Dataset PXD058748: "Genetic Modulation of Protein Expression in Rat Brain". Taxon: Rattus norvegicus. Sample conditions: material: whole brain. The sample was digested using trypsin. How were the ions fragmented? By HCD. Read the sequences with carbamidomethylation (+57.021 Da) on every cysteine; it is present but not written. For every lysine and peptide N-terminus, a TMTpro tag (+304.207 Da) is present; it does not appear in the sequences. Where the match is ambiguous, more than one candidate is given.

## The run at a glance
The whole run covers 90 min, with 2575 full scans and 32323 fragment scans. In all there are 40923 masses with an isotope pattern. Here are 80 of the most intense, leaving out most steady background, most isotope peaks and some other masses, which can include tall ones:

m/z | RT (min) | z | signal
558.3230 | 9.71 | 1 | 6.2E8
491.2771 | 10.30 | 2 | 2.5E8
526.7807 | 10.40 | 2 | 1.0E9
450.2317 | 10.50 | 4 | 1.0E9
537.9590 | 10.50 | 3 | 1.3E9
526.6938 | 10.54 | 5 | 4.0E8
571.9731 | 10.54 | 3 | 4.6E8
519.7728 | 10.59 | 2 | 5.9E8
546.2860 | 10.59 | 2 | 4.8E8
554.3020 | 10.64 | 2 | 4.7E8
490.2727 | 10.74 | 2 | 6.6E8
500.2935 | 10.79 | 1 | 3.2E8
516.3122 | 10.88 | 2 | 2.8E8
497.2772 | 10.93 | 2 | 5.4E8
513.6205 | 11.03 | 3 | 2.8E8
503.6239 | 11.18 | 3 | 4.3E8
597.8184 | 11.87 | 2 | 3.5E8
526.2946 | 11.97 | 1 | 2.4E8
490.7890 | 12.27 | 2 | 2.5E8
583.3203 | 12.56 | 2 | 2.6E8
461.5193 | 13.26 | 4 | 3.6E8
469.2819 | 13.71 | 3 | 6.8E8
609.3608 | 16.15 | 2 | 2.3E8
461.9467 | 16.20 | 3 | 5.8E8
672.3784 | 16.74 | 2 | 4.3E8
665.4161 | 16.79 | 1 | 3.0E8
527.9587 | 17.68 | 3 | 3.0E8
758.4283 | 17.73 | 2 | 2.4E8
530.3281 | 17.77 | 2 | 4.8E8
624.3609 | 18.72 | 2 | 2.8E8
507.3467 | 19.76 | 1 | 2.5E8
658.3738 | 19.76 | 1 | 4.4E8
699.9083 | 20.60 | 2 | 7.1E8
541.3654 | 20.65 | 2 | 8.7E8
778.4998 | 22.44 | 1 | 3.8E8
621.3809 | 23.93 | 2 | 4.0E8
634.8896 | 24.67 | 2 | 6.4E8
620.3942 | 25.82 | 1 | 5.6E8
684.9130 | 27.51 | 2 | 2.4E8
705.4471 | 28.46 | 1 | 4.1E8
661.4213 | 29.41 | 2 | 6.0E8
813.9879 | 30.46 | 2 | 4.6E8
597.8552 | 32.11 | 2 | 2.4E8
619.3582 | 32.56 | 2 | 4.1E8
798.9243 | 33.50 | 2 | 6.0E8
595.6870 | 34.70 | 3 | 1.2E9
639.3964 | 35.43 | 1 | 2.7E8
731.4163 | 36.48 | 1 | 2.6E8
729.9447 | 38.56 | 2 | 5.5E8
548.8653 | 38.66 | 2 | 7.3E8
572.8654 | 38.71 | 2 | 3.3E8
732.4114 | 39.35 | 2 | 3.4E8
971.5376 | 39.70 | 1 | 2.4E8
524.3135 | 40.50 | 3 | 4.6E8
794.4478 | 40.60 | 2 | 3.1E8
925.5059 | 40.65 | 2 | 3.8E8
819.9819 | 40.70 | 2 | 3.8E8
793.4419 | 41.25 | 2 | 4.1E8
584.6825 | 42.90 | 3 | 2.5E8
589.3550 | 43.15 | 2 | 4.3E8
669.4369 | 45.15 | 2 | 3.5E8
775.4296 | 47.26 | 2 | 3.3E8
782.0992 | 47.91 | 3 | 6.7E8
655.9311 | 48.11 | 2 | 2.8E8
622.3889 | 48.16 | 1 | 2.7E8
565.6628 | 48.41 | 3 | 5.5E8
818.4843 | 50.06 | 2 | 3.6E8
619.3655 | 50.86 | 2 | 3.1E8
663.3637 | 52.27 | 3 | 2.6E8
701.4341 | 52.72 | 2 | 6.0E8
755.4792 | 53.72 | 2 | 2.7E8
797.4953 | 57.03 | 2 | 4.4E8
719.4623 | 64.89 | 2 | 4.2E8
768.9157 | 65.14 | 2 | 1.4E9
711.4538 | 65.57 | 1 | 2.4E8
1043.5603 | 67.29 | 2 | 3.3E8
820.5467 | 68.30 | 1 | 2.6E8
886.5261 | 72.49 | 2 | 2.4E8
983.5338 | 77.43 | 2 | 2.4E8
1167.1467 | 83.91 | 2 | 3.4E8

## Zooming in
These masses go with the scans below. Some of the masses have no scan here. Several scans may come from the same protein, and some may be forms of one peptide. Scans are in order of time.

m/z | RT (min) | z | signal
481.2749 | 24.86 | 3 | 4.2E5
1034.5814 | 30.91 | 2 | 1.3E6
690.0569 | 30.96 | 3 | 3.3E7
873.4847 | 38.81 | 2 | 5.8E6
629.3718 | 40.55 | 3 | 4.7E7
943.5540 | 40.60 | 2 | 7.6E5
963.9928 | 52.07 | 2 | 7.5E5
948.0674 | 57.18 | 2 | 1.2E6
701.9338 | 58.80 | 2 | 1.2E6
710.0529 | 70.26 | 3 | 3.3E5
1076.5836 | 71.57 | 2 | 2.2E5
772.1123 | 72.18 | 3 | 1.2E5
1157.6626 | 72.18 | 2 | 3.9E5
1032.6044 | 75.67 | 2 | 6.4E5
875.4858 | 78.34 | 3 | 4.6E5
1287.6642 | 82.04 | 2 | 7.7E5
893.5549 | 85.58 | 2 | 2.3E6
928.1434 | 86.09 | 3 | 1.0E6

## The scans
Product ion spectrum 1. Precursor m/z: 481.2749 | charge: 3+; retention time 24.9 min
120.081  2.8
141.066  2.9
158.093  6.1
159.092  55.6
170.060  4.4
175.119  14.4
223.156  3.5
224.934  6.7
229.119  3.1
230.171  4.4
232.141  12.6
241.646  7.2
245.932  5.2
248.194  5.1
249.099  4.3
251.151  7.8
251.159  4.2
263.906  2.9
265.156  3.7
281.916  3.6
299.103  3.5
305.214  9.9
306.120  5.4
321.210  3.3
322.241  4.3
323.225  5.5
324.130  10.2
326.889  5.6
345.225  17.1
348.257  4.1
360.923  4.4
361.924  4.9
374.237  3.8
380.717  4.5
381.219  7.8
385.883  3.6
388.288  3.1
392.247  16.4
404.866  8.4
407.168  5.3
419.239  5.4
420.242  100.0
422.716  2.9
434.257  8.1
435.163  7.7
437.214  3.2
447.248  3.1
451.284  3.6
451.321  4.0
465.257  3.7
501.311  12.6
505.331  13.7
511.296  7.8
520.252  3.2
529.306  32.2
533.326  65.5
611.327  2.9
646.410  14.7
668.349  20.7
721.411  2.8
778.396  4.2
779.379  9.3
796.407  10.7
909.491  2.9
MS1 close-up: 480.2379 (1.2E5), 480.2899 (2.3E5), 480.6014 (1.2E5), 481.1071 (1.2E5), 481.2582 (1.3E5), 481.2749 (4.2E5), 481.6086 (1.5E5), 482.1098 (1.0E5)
Ranking:
1) DIIQGEHLGR, 99%
Source protein: Tyrosine-protein kinase (Jak1, A6JRN2)
Peak annotations:
- y1-NH3, 158.093
- y1, 175.119
- internal HL-CO, 223.156
- y2, 232.141
- y4^2, 241.646
- internal HL, 251.151
- cleaved tag, 305.214
- internal GEH-H2O, 306.120
- internal GEH, 324.130
- y3, 345.225
- a1, 392.247
- b1, 420.242
- internal GEHL, 437.214
- y4-NH3, 465.257
- a2, 505.331
- b2, 533.326
- y5, 611.327
- b3, 646.410
- y6, 668.349
- p^2, 721.411
- y7-H2O, 778.396
- y7-NH3, 779.379
- y7, 796.407
- y8, 909.491

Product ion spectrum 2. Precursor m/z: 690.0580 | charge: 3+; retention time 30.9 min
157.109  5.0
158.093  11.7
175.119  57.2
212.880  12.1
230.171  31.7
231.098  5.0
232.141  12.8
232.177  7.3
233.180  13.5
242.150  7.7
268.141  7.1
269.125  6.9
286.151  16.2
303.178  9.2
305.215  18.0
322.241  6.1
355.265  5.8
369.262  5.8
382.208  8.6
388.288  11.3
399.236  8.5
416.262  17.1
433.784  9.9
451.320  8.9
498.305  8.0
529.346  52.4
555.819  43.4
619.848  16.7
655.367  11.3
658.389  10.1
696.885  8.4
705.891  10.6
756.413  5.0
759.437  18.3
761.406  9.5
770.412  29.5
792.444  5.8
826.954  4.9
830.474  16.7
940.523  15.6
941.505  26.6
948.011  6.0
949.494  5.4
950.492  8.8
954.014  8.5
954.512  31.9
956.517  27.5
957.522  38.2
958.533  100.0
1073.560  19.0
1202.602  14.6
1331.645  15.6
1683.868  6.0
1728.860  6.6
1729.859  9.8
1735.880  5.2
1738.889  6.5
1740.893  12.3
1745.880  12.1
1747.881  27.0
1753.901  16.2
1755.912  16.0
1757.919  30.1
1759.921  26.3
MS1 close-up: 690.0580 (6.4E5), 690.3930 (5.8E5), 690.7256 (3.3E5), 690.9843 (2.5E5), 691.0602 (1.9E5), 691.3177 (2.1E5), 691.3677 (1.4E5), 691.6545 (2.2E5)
Ranking:
1) KEEDQATEILQR, 99%
Source protein: Solute carrier family 2, facilitated glucose transporter member 3 (Slc2a3, Q07647)
Peak annotations:
- y1-H2O, 157.109
- y1-NH3, 158.093
- y1, 175.119
- internal TE, 231.098
- internal LQ, 242.150
- y2-NH3, 286.151
- y2, 303.178
- cleaved tag, 305.215
- b1^2, 369.262
- y3-NH3, 399.236
- y3, 416.262
- b2^2, 433.784
- b3^2, 498.305
- y4, 529.346
- b4^2, 555.819
- b5^2, 619.848
- b6^2, 655.367
- y5, 658.389
- b7-H2O^2, 696.885
- b7^2, 705.891
- y6, 759.437
- b8-H2O^2, 761.406
- b8^2, 770.412
- b9^2, 826.954
- y7, 830.474
- y8-H2O, 940.523
- y8-NH3, 941.505
- y8, 958.533
- y9, 1073.560
- y10, 1202.602
- y11, 1331.645

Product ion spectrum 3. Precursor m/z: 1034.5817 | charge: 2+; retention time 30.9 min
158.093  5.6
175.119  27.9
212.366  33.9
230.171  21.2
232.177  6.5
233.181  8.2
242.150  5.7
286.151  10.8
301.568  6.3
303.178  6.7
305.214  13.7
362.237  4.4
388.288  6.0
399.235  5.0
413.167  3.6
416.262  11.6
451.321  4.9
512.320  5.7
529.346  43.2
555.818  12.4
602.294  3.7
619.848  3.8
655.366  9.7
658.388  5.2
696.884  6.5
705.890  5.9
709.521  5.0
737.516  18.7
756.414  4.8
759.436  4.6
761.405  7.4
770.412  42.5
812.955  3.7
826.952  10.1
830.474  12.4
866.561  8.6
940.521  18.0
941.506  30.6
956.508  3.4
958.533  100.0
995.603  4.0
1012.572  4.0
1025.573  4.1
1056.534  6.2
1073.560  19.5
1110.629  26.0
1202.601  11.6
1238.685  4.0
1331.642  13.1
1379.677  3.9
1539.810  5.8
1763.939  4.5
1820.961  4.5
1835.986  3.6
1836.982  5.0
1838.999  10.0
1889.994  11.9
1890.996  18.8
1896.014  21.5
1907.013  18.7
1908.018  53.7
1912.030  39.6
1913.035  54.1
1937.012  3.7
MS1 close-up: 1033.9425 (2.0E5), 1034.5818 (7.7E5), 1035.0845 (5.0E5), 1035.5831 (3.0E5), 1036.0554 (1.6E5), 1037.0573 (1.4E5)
Same neutral mass as scan 2, at another charge and at about the same time. The peaks in common include scan 2's y4, y5, y6, y7, y8, y9, y10 and y11.
Ranking:
1) KEEDQATEILQR, 99%
Source protein: Solute carrier family 2, facilitated glucose transporter member 3 (Slc2a3, Q07647)
Peak annotations:
- y1-NH3, 158.093
- y1, 175.119
- internal LQ, 242.150
- y2-NH3, 286.151
- y2, 303.178
- cleaved tag, 305.214
- y3-NH3, 399.235
- y3, 416.262
- y4-NH3, 512.320
- y4, 529.346
- b6^2, 655.366
- y5, 658.388
- b7-H2O^2, 696.884
- b7^2, 705.890
- a1, 709.521
- b1, 737.516
- y6, 759.436
- b8-H2O^2, 761.405
- b8^2, 770.412
- b9^2, 826.952
- y7, 830.474
- b2, 866.561
- y8-H2O, 940.521
- y8-NH3, 941.506
- y8, 958.533
- b3, 995.603
- p-H2O^2, 1025.573
- y9-NH3, 1056.534
- y9, 1073.560
- b4, 1110.629
- y10, 1202.601
- b5, 1238.685
- y11, 1331.642
- b8, 1539.810

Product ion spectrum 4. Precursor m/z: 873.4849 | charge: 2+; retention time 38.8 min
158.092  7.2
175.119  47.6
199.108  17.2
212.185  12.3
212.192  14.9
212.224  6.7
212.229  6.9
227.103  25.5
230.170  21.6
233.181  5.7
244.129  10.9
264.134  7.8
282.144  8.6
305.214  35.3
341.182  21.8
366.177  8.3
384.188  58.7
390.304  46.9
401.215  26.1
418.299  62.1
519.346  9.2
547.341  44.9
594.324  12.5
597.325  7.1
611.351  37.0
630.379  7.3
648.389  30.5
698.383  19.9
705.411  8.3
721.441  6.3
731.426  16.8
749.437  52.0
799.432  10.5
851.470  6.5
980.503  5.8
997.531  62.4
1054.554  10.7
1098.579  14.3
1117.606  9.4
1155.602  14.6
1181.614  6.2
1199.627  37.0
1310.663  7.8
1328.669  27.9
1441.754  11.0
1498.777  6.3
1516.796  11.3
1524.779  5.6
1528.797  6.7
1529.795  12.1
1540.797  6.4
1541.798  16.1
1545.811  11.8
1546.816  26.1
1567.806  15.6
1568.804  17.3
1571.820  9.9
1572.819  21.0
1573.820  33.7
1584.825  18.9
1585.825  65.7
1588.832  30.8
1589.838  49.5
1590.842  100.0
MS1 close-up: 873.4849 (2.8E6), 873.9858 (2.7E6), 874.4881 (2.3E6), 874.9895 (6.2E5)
Ranking:
1) LETTPTTSPLPER, 99%
Source protein: Leucine-rich repeat-containing protein 7 (Lrrc7, P70587)
Peak annotations:
- y1-NH3, 158.092
- y1, 175.119
- internal TP, 199.108
- internal PE, 227.103
- cleaved tag, 305.214
- y6-NH3^2, 341.182
- y3-NH3, 384.188
- a1, 390.304
- y3, 401.215
- b1, 418.299
- a2, 519.346
- b2, 547.341
- y5-NH3, 594.324
- internal PTTSPL, 597.325
- y5, 611.351
- b3-H2O, 630.379
- b3, 648.389
- y6, 698.383
- a4, 721.441
- b4-H2O, 731.426
- b4, 749.437
- y7, 799.432
- y9-NH3, 980.503
- y9, 997.531
- y10, 1098.579
- b8-H2O, 1117.606
- y11-H2O, 1181.614
- y11, 1199.627
- y12-H2O, 1310.663
- y12, 1328.669

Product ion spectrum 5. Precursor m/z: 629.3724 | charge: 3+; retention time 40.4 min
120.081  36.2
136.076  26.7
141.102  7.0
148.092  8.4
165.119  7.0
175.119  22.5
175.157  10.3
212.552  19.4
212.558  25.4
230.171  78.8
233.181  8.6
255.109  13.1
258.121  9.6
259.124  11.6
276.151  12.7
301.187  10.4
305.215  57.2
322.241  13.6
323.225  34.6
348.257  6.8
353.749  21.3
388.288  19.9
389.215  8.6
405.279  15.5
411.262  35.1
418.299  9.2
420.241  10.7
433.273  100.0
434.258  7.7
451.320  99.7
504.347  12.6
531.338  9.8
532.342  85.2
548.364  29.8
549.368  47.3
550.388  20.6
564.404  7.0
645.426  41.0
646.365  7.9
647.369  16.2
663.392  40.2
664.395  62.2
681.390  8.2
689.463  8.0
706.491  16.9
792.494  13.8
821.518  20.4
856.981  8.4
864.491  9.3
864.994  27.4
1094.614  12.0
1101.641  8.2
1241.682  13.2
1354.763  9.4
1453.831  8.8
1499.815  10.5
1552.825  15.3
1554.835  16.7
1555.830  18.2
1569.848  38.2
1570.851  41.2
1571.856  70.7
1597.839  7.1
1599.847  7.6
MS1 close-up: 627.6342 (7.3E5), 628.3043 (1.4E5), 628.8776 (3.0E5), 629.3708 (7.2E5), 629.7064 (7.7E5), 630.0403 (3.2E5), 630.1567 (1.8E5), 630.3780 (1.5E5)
Ranking:
1) QVLFSADDRVK, 99%
Source protein: Fructose-bisphosphate aldolase C (Aldoc, P09117)
Peak annotations:
- imm F, 120.081
- cleaved tag, 305.215
- y3^2, 353.749
- a1, 405.279
- y4^2, 411.262
- b1, 433.273
- y1, 451.320
- a2, 504.347
- b2, 532.342
- y2, 550.388
- b3, 645.426
- y3-NH3, 689.463
- y3, 706.491
- b4, 792.494
- y4, 821.518
- y7, 1094.614
- y8, 1241.682
- y9, 1354.763
- y10, 1453.831

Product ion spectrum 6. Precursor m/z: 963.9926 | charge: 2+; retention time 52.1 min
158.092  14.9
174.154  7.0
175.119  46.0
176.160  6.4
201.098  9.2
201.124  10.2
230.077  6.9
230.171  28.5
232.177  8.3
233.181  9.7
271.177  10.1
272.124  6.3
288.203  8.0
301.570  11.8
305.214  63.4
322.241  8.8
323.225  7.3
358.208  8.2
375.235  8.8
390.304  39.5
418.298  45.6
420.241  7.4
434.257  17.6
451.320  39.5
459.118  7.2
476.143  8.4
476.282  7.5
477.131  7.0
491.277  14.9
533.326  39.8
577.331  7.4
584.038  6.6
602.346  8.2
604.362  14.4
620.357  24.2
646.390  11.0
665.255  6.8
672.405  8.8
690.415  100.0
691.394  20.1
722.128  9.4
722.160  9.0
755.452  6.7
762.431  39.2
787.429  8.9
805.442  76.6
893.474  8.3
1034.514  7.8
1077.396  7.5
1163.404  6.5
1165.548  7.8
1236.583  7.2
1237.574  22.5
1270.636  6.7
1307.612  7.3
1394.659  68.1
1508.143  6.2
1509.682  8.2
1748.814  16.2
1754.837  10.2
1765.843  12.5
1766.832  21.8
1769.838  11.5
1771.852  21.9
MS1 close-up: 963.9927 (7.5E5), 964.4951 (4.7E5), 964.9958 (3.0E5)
Ranking:
1) IDSAAMNDDITTSLR, 99%
Source protein: DIS3 homolog, exosome endoribonuclease and 3'-5' exoribonuclease (Dis3, F7EPZ4)
Peak annotations:
- y1-NH3, 158.092
- y1, 175.119
- internal SL, 201.124
- internal ND, 230.077
- y2-NH3, 271.177
- y2, 288.203
- cleaved tag, 305.214
- y3-NH3, 358.208
- y3, 375.235
- a1, 390.304
- b1, 418.298
- internal MNDD, 476.143
- y4, 476.282
- b2, 533.326
- y5, 577.331
- b3-H2O, 602.346
- b3, 620.357
- y6-H2O, 672.405
- y6, 690.415
- b4, 691.394
- b5, 762.431
- y7-H2O, 787.429
- y7, 805.442
- b6, 893.474
- y9, 1034.514
- y10, 1165.548
- y11, 1236.583
- b9, 1237.574
- y13, 1394.659
- y14, 1509.682

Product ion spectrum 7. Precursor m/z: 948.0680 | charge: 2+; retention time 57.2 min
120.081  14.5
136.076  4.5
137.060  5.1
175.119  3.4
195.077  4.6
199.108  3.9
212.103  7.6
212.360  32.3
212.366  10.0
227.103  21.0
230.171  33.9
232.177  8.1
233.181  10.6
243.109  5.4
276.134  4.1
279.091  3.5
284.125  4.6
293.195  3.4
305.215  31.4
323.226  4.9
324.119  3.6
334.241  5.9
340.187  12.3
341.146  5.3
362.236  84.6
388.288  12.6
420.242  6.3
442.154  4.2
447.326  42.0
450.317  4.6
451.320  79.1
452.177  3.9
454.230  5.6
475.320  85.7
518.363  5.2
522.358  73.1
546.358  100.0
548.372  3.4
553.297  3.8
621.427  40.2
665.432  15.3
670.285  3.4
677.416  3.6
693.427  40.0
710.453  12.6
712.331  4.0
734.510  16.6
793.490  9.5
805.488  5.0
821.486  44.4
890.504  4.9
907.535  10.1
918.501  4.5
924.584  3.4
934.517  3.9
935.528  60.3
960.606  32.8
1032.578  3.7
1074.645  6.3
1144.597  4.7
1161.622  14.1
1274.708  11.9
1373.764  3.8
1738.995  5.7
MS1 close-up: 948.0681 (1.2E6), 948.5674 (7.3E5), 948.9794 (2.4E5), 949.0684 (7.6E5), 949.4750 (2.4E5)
Ranking:
1) GIAFQNPEIVAK, 99%
Source protein: Laminin subunit alpha 2 (Lama2, A0A8I5ZPP7)
Peak annotations:
- imm F, 120.081
- internal PE-CO, 199.108
- internal NP, 212.103
- internal PE, 227.103
- internal QN, 243.109
- internal FQ, 276.134
- cleaved tag, 305.215
- a1, 334.241
- internal PEI, 340.187
- internal NPE, 341.146
- b1, 362.236
- a2, 447.326
- y1, 451.320
- internal NPEI, 454.230
- b2, 475.320
- a3, 518.363
- y2, 522.358
- b3, 546.358
- y3, 621.427
- a4, 665.432
- b4, 693.427
- y4, 734.510
- a5, 793.490
- b5, 821.486
- a6, 907.535
- b6-NH3, 918.501
- b6, 935.528
- y6, 960.606
- b7, 1032.578
- y7, 1074.645
- b8-NH3, 1144.597
- b8, 1161.622
- b9, 1274.708
- b10, 1373.764

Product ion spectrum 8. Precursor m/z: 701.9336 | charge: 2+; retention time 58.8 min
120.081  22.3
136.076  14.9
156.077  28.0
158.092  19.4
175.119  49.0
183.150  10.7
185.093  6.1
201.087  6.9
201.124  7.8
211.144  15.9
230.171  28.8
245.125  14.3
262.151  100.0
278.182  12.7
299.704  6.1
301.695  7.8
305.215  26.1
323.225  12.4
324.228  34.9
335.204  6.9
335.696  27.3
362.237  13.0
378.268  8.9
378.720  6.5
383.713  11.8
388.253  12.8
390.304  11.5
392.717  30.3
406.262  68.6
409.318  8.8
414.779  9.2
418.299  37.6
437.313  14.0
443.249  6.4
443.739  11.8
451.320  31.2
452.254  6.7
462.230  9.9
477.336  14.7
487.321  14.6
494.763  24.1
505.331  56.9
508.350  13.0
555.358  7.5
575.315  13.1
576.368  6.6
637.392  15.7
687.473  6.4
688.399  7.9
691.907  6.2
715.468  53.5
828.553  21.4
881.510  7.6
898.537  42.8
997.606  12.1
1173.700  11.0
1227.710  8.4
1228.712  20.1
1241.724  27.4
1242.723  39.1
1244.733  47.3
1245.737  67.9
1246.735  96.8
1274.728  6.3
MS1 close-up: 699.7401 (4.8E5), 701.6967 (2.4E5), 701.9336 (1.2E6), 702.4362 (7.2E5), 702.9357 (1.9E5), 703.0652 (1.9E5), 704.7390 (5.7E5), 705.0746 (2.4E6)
Ranking:
1) TVPLLLAESR, 99%
Source protein: Vacuolar protein sorting 13 homolog C (Vps13c, A0A8I5ZMR7)
Peak annotations:
- y1-NH3, 158.092
- y1, 175.119
- y2-NH3, 245.125
- y2, 262.151
- cleaved tag, 305.215
- internal PLL, 324.228
- y6-H2O^2, 335.696
- a1, 378.268
- b1, 406.262
- internal PLLL, 437.313
- y4, 462.230
- a2, 477.336
- b2-H2O, 487.321
- b2, 505.331
- internal PLLLA, 508.350
- y5, 575.315
- internal PLLLAE, 637.392
- a4, 687.473
- y6, 688.399
- b4, 715.468
- b5, 828.553
- y8-NH3, 881.510
- y8, 898.537
- y9, 997.606

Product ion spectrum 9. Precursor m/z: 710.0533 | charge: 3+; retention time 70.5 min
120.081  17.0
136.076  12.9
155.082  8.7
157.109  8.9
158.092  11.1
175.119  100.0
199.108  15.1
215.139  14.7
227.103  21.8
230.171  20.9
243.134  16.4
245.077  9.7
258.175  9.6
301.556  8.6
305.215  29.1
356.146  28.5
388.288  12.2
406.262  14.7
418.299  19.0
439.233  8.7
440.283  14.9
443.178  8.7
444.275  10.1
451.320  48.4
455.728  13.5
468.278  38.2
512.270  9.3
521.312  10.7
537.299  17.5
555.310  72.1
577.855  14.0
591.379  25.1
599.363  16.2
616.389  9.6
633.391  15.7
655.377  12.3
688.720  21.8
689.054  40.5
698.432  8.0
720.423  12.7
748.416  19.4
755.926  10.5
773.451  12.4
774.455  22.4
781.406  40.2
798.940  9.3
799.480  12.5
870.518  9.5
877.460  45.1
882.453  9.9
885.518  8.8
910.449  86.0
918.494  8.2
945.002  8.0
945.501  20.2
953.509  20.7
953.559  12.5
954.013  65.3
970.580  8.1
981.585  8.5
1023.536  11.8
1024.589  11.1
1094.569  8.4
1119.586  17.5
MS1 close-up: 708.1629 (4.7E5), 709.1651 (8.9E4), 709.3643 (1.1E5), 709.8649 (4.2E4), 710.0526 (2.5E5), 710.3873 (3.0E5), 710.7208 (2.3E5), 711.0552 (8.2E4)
Ranking:
1) YSPEEIAM[Oxidation]ATVTALRR, 99%
Source protein: Fructose-bisphosphate aldolase C (Aldoc, P09117)
Peak annotations:
- imm Y, 136.076
- y1-H2O, 157.109
- y1-NH3, 158.092
- y1, 175.119
- y4^2, 258.175
- cleaved tag, 305.215
- internal PEE, 356.146
- a1, 440.283
- internal SPEE, 443.178
- y8^2, 444.275
- b1, 468.278
- b2-H2O, 537.299
- b2, 555.310
- y5-NH3, 599.363
- y5, 616.389
- p-CH4SO^3, 688.720
- p-CH4SO^3 M+1, 689.054
- y6-NH3, 698.432
- b4, 781.406
- y7-NH3, 799.480
- y8-NH3, 870.518
- a5, 882.453
- b5, 910.449
- y9-CH4SO, 970.580
- b6, 1023.536
- b7, 1094.569
Probably mixed in: TLNDELEIIEGM[Oxidation]K (3+), giving y1 451.320, b3 633.391, y3 655.377, b4 748.416, b5 877.460, b7 1119.586

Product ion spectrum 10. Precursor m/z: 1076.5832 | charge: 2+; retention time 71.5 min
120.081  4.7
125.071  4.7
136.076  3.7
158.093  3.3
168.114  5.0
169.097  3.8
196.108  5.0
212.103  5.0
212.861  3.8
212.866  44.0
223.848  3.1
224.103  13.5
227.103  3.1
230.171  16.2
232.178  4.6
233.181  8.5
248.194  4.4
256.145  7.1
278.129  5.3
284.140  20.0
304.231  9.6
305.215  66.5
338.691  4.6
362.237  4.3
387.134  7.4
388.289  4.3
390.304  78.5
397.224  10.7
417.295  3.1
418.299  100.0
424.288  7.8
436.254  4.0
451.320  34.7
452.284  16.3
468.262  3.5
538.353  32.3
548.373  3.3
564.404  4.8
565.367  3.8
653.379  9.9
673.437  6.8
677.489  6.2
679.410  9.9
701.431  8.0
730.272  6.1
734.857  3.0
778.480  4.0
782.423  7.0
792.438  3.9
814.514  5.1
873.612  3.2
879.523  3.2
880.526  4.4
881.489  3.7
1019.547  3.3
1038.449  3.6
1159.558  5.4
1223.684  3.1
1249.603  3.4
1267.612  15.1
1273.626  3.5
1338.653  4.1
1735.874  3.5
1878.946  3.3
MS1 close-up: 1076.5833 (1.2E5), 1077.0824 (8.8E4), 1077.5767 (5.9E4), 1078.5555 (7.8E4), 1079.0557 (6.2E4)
Ranking:
1) IPWIAPECVEDSK, 99%
Source protein: Tyrosine-protein kinase (Jak1, A6JRN2)
Peak annotations:
- internal AP, 169.097
- internal PE, 227.103
- internal PW-CO, 256.145
- internal PW, 284.140
- cleaved tag, 305.215
- internal PEC, 387.134
- a1, 390.304
- internal PWI, 397.224
- b1, 418.299
- y1, 451.320
- internal PWIA, 468.262
- y2, 538.353
- y3, 653.379
- a3, 673.437
- b3, 701.431
- internal PECVED, 730.272
- y4, 782.423
- b4, 814.514
- y5, 881.489
- y8-H2O, 1249.603
- y8, 1267.612
- y9, 1338.653

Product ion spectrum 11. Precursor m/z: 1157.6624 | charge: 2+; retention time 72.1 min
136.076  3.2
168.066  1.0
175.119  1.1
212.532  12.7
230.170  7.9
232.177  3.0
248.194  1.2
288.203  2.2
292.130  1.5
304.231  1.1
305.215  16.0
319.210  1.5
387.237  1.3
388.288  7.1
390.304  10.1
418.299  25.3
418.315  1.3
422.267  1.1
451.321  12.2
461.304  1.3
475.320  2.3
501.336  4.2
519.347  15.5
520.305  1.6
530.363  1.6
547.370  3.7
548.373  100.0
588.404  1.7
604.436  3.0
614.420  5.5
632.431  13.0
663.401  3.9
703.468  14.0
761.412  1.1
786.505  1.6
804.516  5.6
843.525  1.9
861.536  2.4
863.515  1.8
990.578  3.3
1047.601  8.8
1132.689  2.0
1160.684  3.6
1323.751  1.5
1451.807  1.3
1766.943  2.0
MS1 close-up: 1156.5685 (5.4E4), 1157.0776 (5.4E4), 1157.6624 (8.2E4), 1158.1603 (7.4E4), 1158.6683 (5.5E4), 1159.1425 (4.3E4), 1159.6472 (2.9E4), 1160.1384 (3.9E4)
Ranking:
1) ITLATGEGLYQSIDPK, 99%
Source protein: Rieske domain-containing protein (Rfesd, A6I4F6)
Peak annotations:
- imm Y, 136.076
- internal YQ, 292.130
- cleaved tag, 305.215
- a1, 390.304
- b1, 418.299
- y1, 451.321
- b2-H2O, 501.336
- b2, 519.347
- y2-H2O, 530.363
- y2, 548.373
- a3, 604.436
- b3-H2O, 614.420
- b3, 632.431
- y3, 663.401
- b4, 703.468
- b5-H2O, 786.505
- b5, 804.516
- b6-H2O, 843.525
- b6, 861.536
- y5, 863.515
- b7, 990.578
- b8, 1047.601
- a9, 1132.689
- b9, 1160.684
- b10, 1323.751
- b11, 1451.807
- b14, 1766.943

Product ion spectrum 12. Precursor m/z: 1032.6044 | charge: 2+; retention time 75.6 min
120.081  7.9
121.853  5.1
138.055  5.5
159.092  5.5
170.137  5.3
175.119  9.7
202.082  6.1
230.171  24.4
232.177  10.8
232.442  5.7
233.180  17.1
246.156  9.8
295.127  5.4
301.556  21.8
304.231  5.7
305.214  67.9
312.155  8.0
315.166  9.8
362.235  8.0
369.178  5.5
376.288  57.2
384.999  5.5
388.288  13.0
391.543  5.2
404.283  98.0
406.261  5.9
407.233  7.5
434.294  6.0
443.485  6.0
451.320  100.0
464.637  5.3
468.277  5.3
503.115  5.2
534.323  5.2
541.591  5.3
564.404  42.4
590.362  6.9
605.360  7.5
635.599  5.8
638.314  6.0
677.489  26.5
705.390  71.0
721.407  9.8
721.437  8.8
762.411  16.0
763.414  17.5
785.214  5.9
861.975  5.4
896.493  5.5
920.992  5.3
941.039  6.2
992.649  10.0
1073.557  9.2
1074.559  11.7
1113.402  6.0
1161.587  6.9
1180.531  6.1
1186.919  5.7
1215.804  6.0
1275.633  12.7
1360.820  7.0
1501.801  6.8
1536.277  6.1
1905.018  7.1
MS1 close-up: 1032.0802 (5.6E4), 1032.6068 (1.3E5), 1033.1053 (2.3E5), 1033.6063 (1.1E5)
Ranking:
1) VWDGPVDSNILLK, 99%
Source protein: Multiple domain complement regulator 1 (Csmd1, Q45NC2)
Peak annotations:
- imm W, 159.092
- internal SN, 202.082
- cleaved tag, 305.214
- internal PVD, 312.155
- internal SNI, 315.166
- internal DGPV, 369.178
- a1, 376.288
- b1, 404.283
- y1-NH3, 434.294
- y1, 451.320
- y2, 564.404
- b2, 590.362
- y3, 677.489
- b3, 705.390
- b4, 762.411
- b7, 1073.557
- b7 M+1, 1074.559

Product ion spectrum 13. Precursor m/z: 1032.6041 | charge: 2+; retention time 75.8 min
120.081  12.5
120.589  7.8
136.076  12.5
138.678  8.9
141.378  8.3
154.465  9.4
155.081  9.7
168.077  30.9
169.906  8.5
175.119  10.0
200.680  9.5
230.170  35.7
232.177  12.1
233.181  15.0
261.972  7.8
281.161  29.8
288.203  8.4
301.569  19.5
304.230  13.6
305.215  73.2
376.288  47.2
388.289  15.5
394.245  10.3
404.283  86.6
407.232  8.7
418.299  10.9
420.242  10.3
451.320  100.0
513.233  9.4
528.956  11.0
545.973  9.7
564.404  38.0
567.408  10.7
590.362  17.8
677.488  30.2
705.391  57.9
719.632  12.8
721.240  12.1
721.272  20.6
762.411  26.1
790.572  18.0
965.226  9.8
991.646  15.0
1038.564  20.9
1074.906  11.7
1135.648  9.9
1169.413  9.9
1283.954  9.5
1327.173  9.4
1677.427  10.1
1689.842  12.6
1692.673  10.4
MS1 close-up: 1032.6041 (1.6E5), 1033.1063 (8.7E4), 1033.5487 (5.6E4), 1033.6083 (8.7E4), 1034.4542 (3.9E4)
The same precursor as scan 12 and at about the same time. Shared peaks include that scan's b1, b2, b3, b4, y1, y2 and y3.
Ranking:
1) VWDGPVDSNILLK, 99%
Source protein: Multiple domain complement regulator 1 (Csmd1, Q45NC2)
Peak annotations:
- internal GP, 155.081
- cleaved tag, 305.215
- a1, 376.288
- b1, 404.283
- y1, 451.320
- internal PVDSN, 513.233
- y2, 564.404
- b2, 590.362
- y3, 677.488
- b3, 705.391
- b4, 762.411
- y4, 790.572
- y6, 991.646

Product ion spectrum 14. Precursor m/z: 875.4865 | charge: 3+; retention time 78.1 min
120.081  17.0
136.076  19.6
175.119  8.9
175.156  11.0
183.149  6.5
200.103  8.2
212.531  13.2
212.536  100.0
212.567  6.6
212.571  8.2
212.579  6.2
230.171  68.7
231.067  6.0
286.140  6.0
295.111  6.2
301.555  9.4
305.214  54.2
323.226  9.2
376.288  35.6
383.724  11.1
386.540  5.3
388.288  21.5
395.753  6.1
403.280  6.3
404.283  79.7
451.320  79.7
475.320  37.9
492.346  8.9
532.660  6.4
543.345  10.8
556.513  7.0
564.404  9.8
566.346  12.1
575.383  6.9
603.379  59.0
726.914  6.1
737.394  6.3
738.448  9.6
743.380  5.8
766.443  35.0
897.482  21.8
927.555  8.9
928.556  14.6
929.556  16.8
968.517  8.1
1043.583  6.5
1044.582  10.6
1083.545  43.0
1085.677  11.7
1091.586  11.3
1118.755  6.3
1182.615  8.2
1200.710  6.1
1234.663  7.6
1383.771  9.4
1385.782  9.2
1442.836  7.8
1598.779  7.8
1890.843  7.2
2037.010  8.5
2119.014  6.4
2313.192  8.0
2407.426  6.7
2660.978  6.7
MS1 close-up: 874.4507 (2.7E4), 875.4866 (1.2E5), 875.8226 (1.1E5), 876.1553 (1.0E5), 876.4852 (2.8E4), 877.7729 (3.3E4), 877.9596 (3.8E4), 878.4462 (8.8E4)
Ranking:
1) VAQYMADVLEDSKDK, 99%
Source protein: V-type proton ATPase subunit C 1 (Atp6v1c1, Q5FVI6)
Peak annotations:
- imm Y, 136.076
- internal AQ, 200.103
- internal ADV, 286.140
- internal YM, 295.111
- cleaved tag, 305.214
- a1, 376.288
- b1, 404.283
- y1, 451.320
- b2, 475.320
- y4^2, 543.345
- y2, 566.346
- a3, 575.383
- b3, 603.379
- a4, 738.448
- b4, 766.443
- b5, 897.482
- b6, 968.517
- b7, 1083.545
- y4, 1085.677
- b8, 1182.615
- y5, 1200.710
- y7, 1442.836

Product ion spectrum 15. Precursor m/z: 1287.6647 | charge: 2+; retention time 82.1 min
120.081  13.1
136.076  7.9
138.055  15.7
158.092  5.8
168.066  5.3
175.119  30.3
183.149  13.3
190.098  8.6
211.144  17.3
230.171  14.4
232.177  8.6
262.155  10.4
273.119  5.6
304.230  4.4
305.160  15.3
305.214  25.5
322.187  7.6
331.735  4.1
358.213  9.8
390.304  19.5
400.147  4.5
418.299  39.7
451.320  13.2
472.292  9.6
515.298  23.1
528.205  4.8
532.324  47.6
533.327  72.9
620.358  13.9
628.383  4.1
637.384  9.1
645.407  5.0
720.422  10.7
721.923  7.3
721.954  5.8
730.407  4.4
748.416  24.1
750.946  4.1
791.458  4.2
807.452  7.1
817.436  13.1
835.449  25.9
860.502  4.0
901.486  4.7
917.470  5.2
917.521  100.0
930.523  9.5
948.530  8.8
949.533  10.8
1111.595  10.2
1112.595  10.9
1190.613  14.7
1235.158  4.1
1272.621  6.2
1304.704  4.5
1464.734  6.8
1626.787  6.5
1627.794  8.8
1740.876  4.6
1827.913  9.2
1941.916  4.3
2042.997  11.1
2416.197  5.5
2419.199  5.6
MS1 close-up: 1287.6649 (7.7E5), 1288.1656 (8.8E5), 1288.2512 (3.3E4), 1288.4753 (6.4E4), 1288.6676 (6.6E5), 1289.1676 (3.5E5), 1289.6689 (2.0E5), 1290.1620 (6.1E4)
Ranking:
1) LDSQSLYCISADGSQLPLFR, 99%
Source protein: NT-3 growth factor receptor (Ntrk3, Q03351)
Peak annotations:
- imm F, 120.081
- imm Y, 136.076
- y1-NH3, 158.092
- y1, 175.119
- internal LP-CO, 183.149
- internal LP, 211.144
- internal GSQ, 273.119
- y2-NH3, 305.160
- cleaved tag, 305.214
- y2, 322.187
- internal PLF, 358.213
- a1, 390.304
- b1, 418.299
- y4-NH3, 515.298
- y4, 532.324
- b2, 533.327
- b3, 620.358
- y5-NH3, 628.383
- y5, 645.407
- a4, 720.422
- b4-H2O, 730.407
- b4, 748.416
- a5, 807.452
- b5-H2O, 817.436
- b5, 835.449
- y7, 860.502
- y8, 917.521
- b6-H2O, 930.523
- b6, 948.530
- b7, 1111.595
- b7 M+1, 1112.595
- y11, 1190.613
- y14, 1626.787
- y14 M+1, 1627.794
- b16, 2042.997

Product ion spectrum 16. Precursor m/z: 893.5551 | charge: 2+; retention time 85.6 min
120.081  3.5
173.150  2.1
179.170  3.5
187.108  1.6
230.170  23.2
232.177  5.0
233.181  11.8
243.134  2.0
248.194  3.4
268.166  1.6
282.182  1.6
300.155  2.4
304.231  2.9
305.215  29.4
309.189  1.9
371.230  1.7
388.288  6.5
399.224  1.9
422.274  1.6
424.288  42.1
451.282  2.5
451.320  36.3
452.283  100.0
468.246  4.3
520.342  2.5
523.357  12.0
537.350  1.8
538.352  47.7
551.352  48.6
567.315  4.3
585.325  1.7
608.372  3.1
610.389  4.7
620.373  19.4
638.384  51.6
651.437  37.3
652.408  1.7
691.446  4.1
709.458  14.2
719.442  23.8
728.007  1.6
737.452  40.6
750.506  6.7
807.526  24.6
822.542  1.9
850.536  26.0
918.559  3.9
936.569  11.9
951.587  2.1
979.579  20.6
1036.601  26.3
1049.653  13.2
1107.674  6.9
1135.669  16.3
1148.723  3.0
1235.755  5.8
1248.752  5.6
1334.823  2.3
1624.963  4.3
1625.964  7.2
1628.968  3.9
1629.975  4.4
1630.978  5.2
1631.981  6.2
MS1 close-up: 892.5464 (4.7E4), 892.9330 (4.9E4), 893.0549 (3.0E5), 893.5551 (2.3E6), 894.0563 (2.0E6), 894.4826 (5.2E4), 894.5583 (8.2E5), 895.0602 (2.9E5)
Ranking:
1) FVSVLEGVLSK, 99%
Source protein: Calcium dependent secretion activator 2 (Cadps2, A0A8I6GDI0)
Peak annotations:
- imm F, 120.081
- internal VS, 187.108
- internal LE, 243.134
- internal LEG, 300.155
- cleaved tag, 305.215
- internal VLEG, 399.224
- a1, 424.288
- y1, 451.320
- b1, 452.283
- y2-H2O, 520.342
- a2, 523.357
- y2, 538.352
- b2, 551.352
- a3, 610.389
- b3-H2O, 620.373
- b3, 638.384
- y3, 651.437
- a4, 709.458
- b4-H2O, 719.442
- b4, 737.452
- y4, 750.506
- y5, 807.526
- a5, 822.542
- b5, 850.536
- y6-H2O, 918.559
- y6, 936.569
- a6, 951.587
- b6, 979.579
- b7, 1036.601
- y7, 1049.653
- a8, 1107.674
- b8, 1135.669
- y8, 1148.723
- y9, 1235.755
- b9, 1248.752
- y10, 1334.823

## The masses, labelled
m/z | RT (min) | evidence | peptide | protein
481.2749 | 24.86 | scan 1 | DIIQGEHLGR | Jak1
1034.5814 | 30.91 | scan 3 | KEEDQATEILQR | Slc2a3
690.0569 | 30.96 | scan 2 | KEEDQATEILQR | Slc2a3
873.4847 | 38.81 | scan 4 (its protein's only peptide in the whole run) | LETTPTTSPLPER | Lrrc7 (rests on one peptide)
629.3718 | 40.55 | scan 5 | QVLFSADDRVK | Aldoc
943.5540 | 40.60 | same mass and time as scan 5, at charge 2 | QVLFSADDRVK | Aldoc
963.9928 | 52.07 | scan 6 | IDSAAMNDDITTSLR | Dis3
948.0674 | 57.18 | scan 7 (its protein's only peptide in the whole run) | GIAFQNPEIVAK | Lama2 (rests on one peptide)
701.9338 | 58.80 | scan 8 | TVPLLLAESR | Vps13c
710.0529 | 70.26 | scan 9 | YSPEEIAM[Oxidation]ATVTALRR | Aldoc
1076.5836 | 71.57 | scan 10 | IPWIAPECVEDSK | Jak1
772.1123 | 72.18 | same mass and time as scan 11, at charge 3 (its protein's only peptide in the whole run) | ITLATGEGLYQSIDPK | Rfesd (rests on one peptide)
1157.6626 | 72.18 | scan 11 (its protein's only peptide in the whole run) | ITLATGEGLYQSIDPK | Rfesd (rests on one peptide)
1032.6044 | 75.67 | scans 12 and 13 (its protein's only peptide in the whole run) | VWDGPVDSNILLK | Csmd1 (rests on one peptide)
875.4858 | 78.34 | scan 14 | VAQYMADVLEDSKDK | Atp6v1c1
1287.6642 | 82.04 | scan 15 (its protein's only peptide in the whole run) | LDSQSLYCISADGSQLPLFR | Ntrk3 (rests on one peptide)
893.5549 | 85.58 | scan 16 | FVSVLEGVLSK | Cadps2
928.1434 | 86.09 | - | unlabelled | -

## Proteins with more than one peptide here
- Scans 1 and 10: 2 peptides of Tyrosine-protein kinase (Jak1, A6JRN2). These scans cover residues 581-590 and 755-767 of its 1153 residues.
- Scans 5 and 9: 2 peptides of Fructose-bisphosphate aldolase C (Aldoc, P09117). These scans cover residues 61-71 and 244-259 of its 363 residues.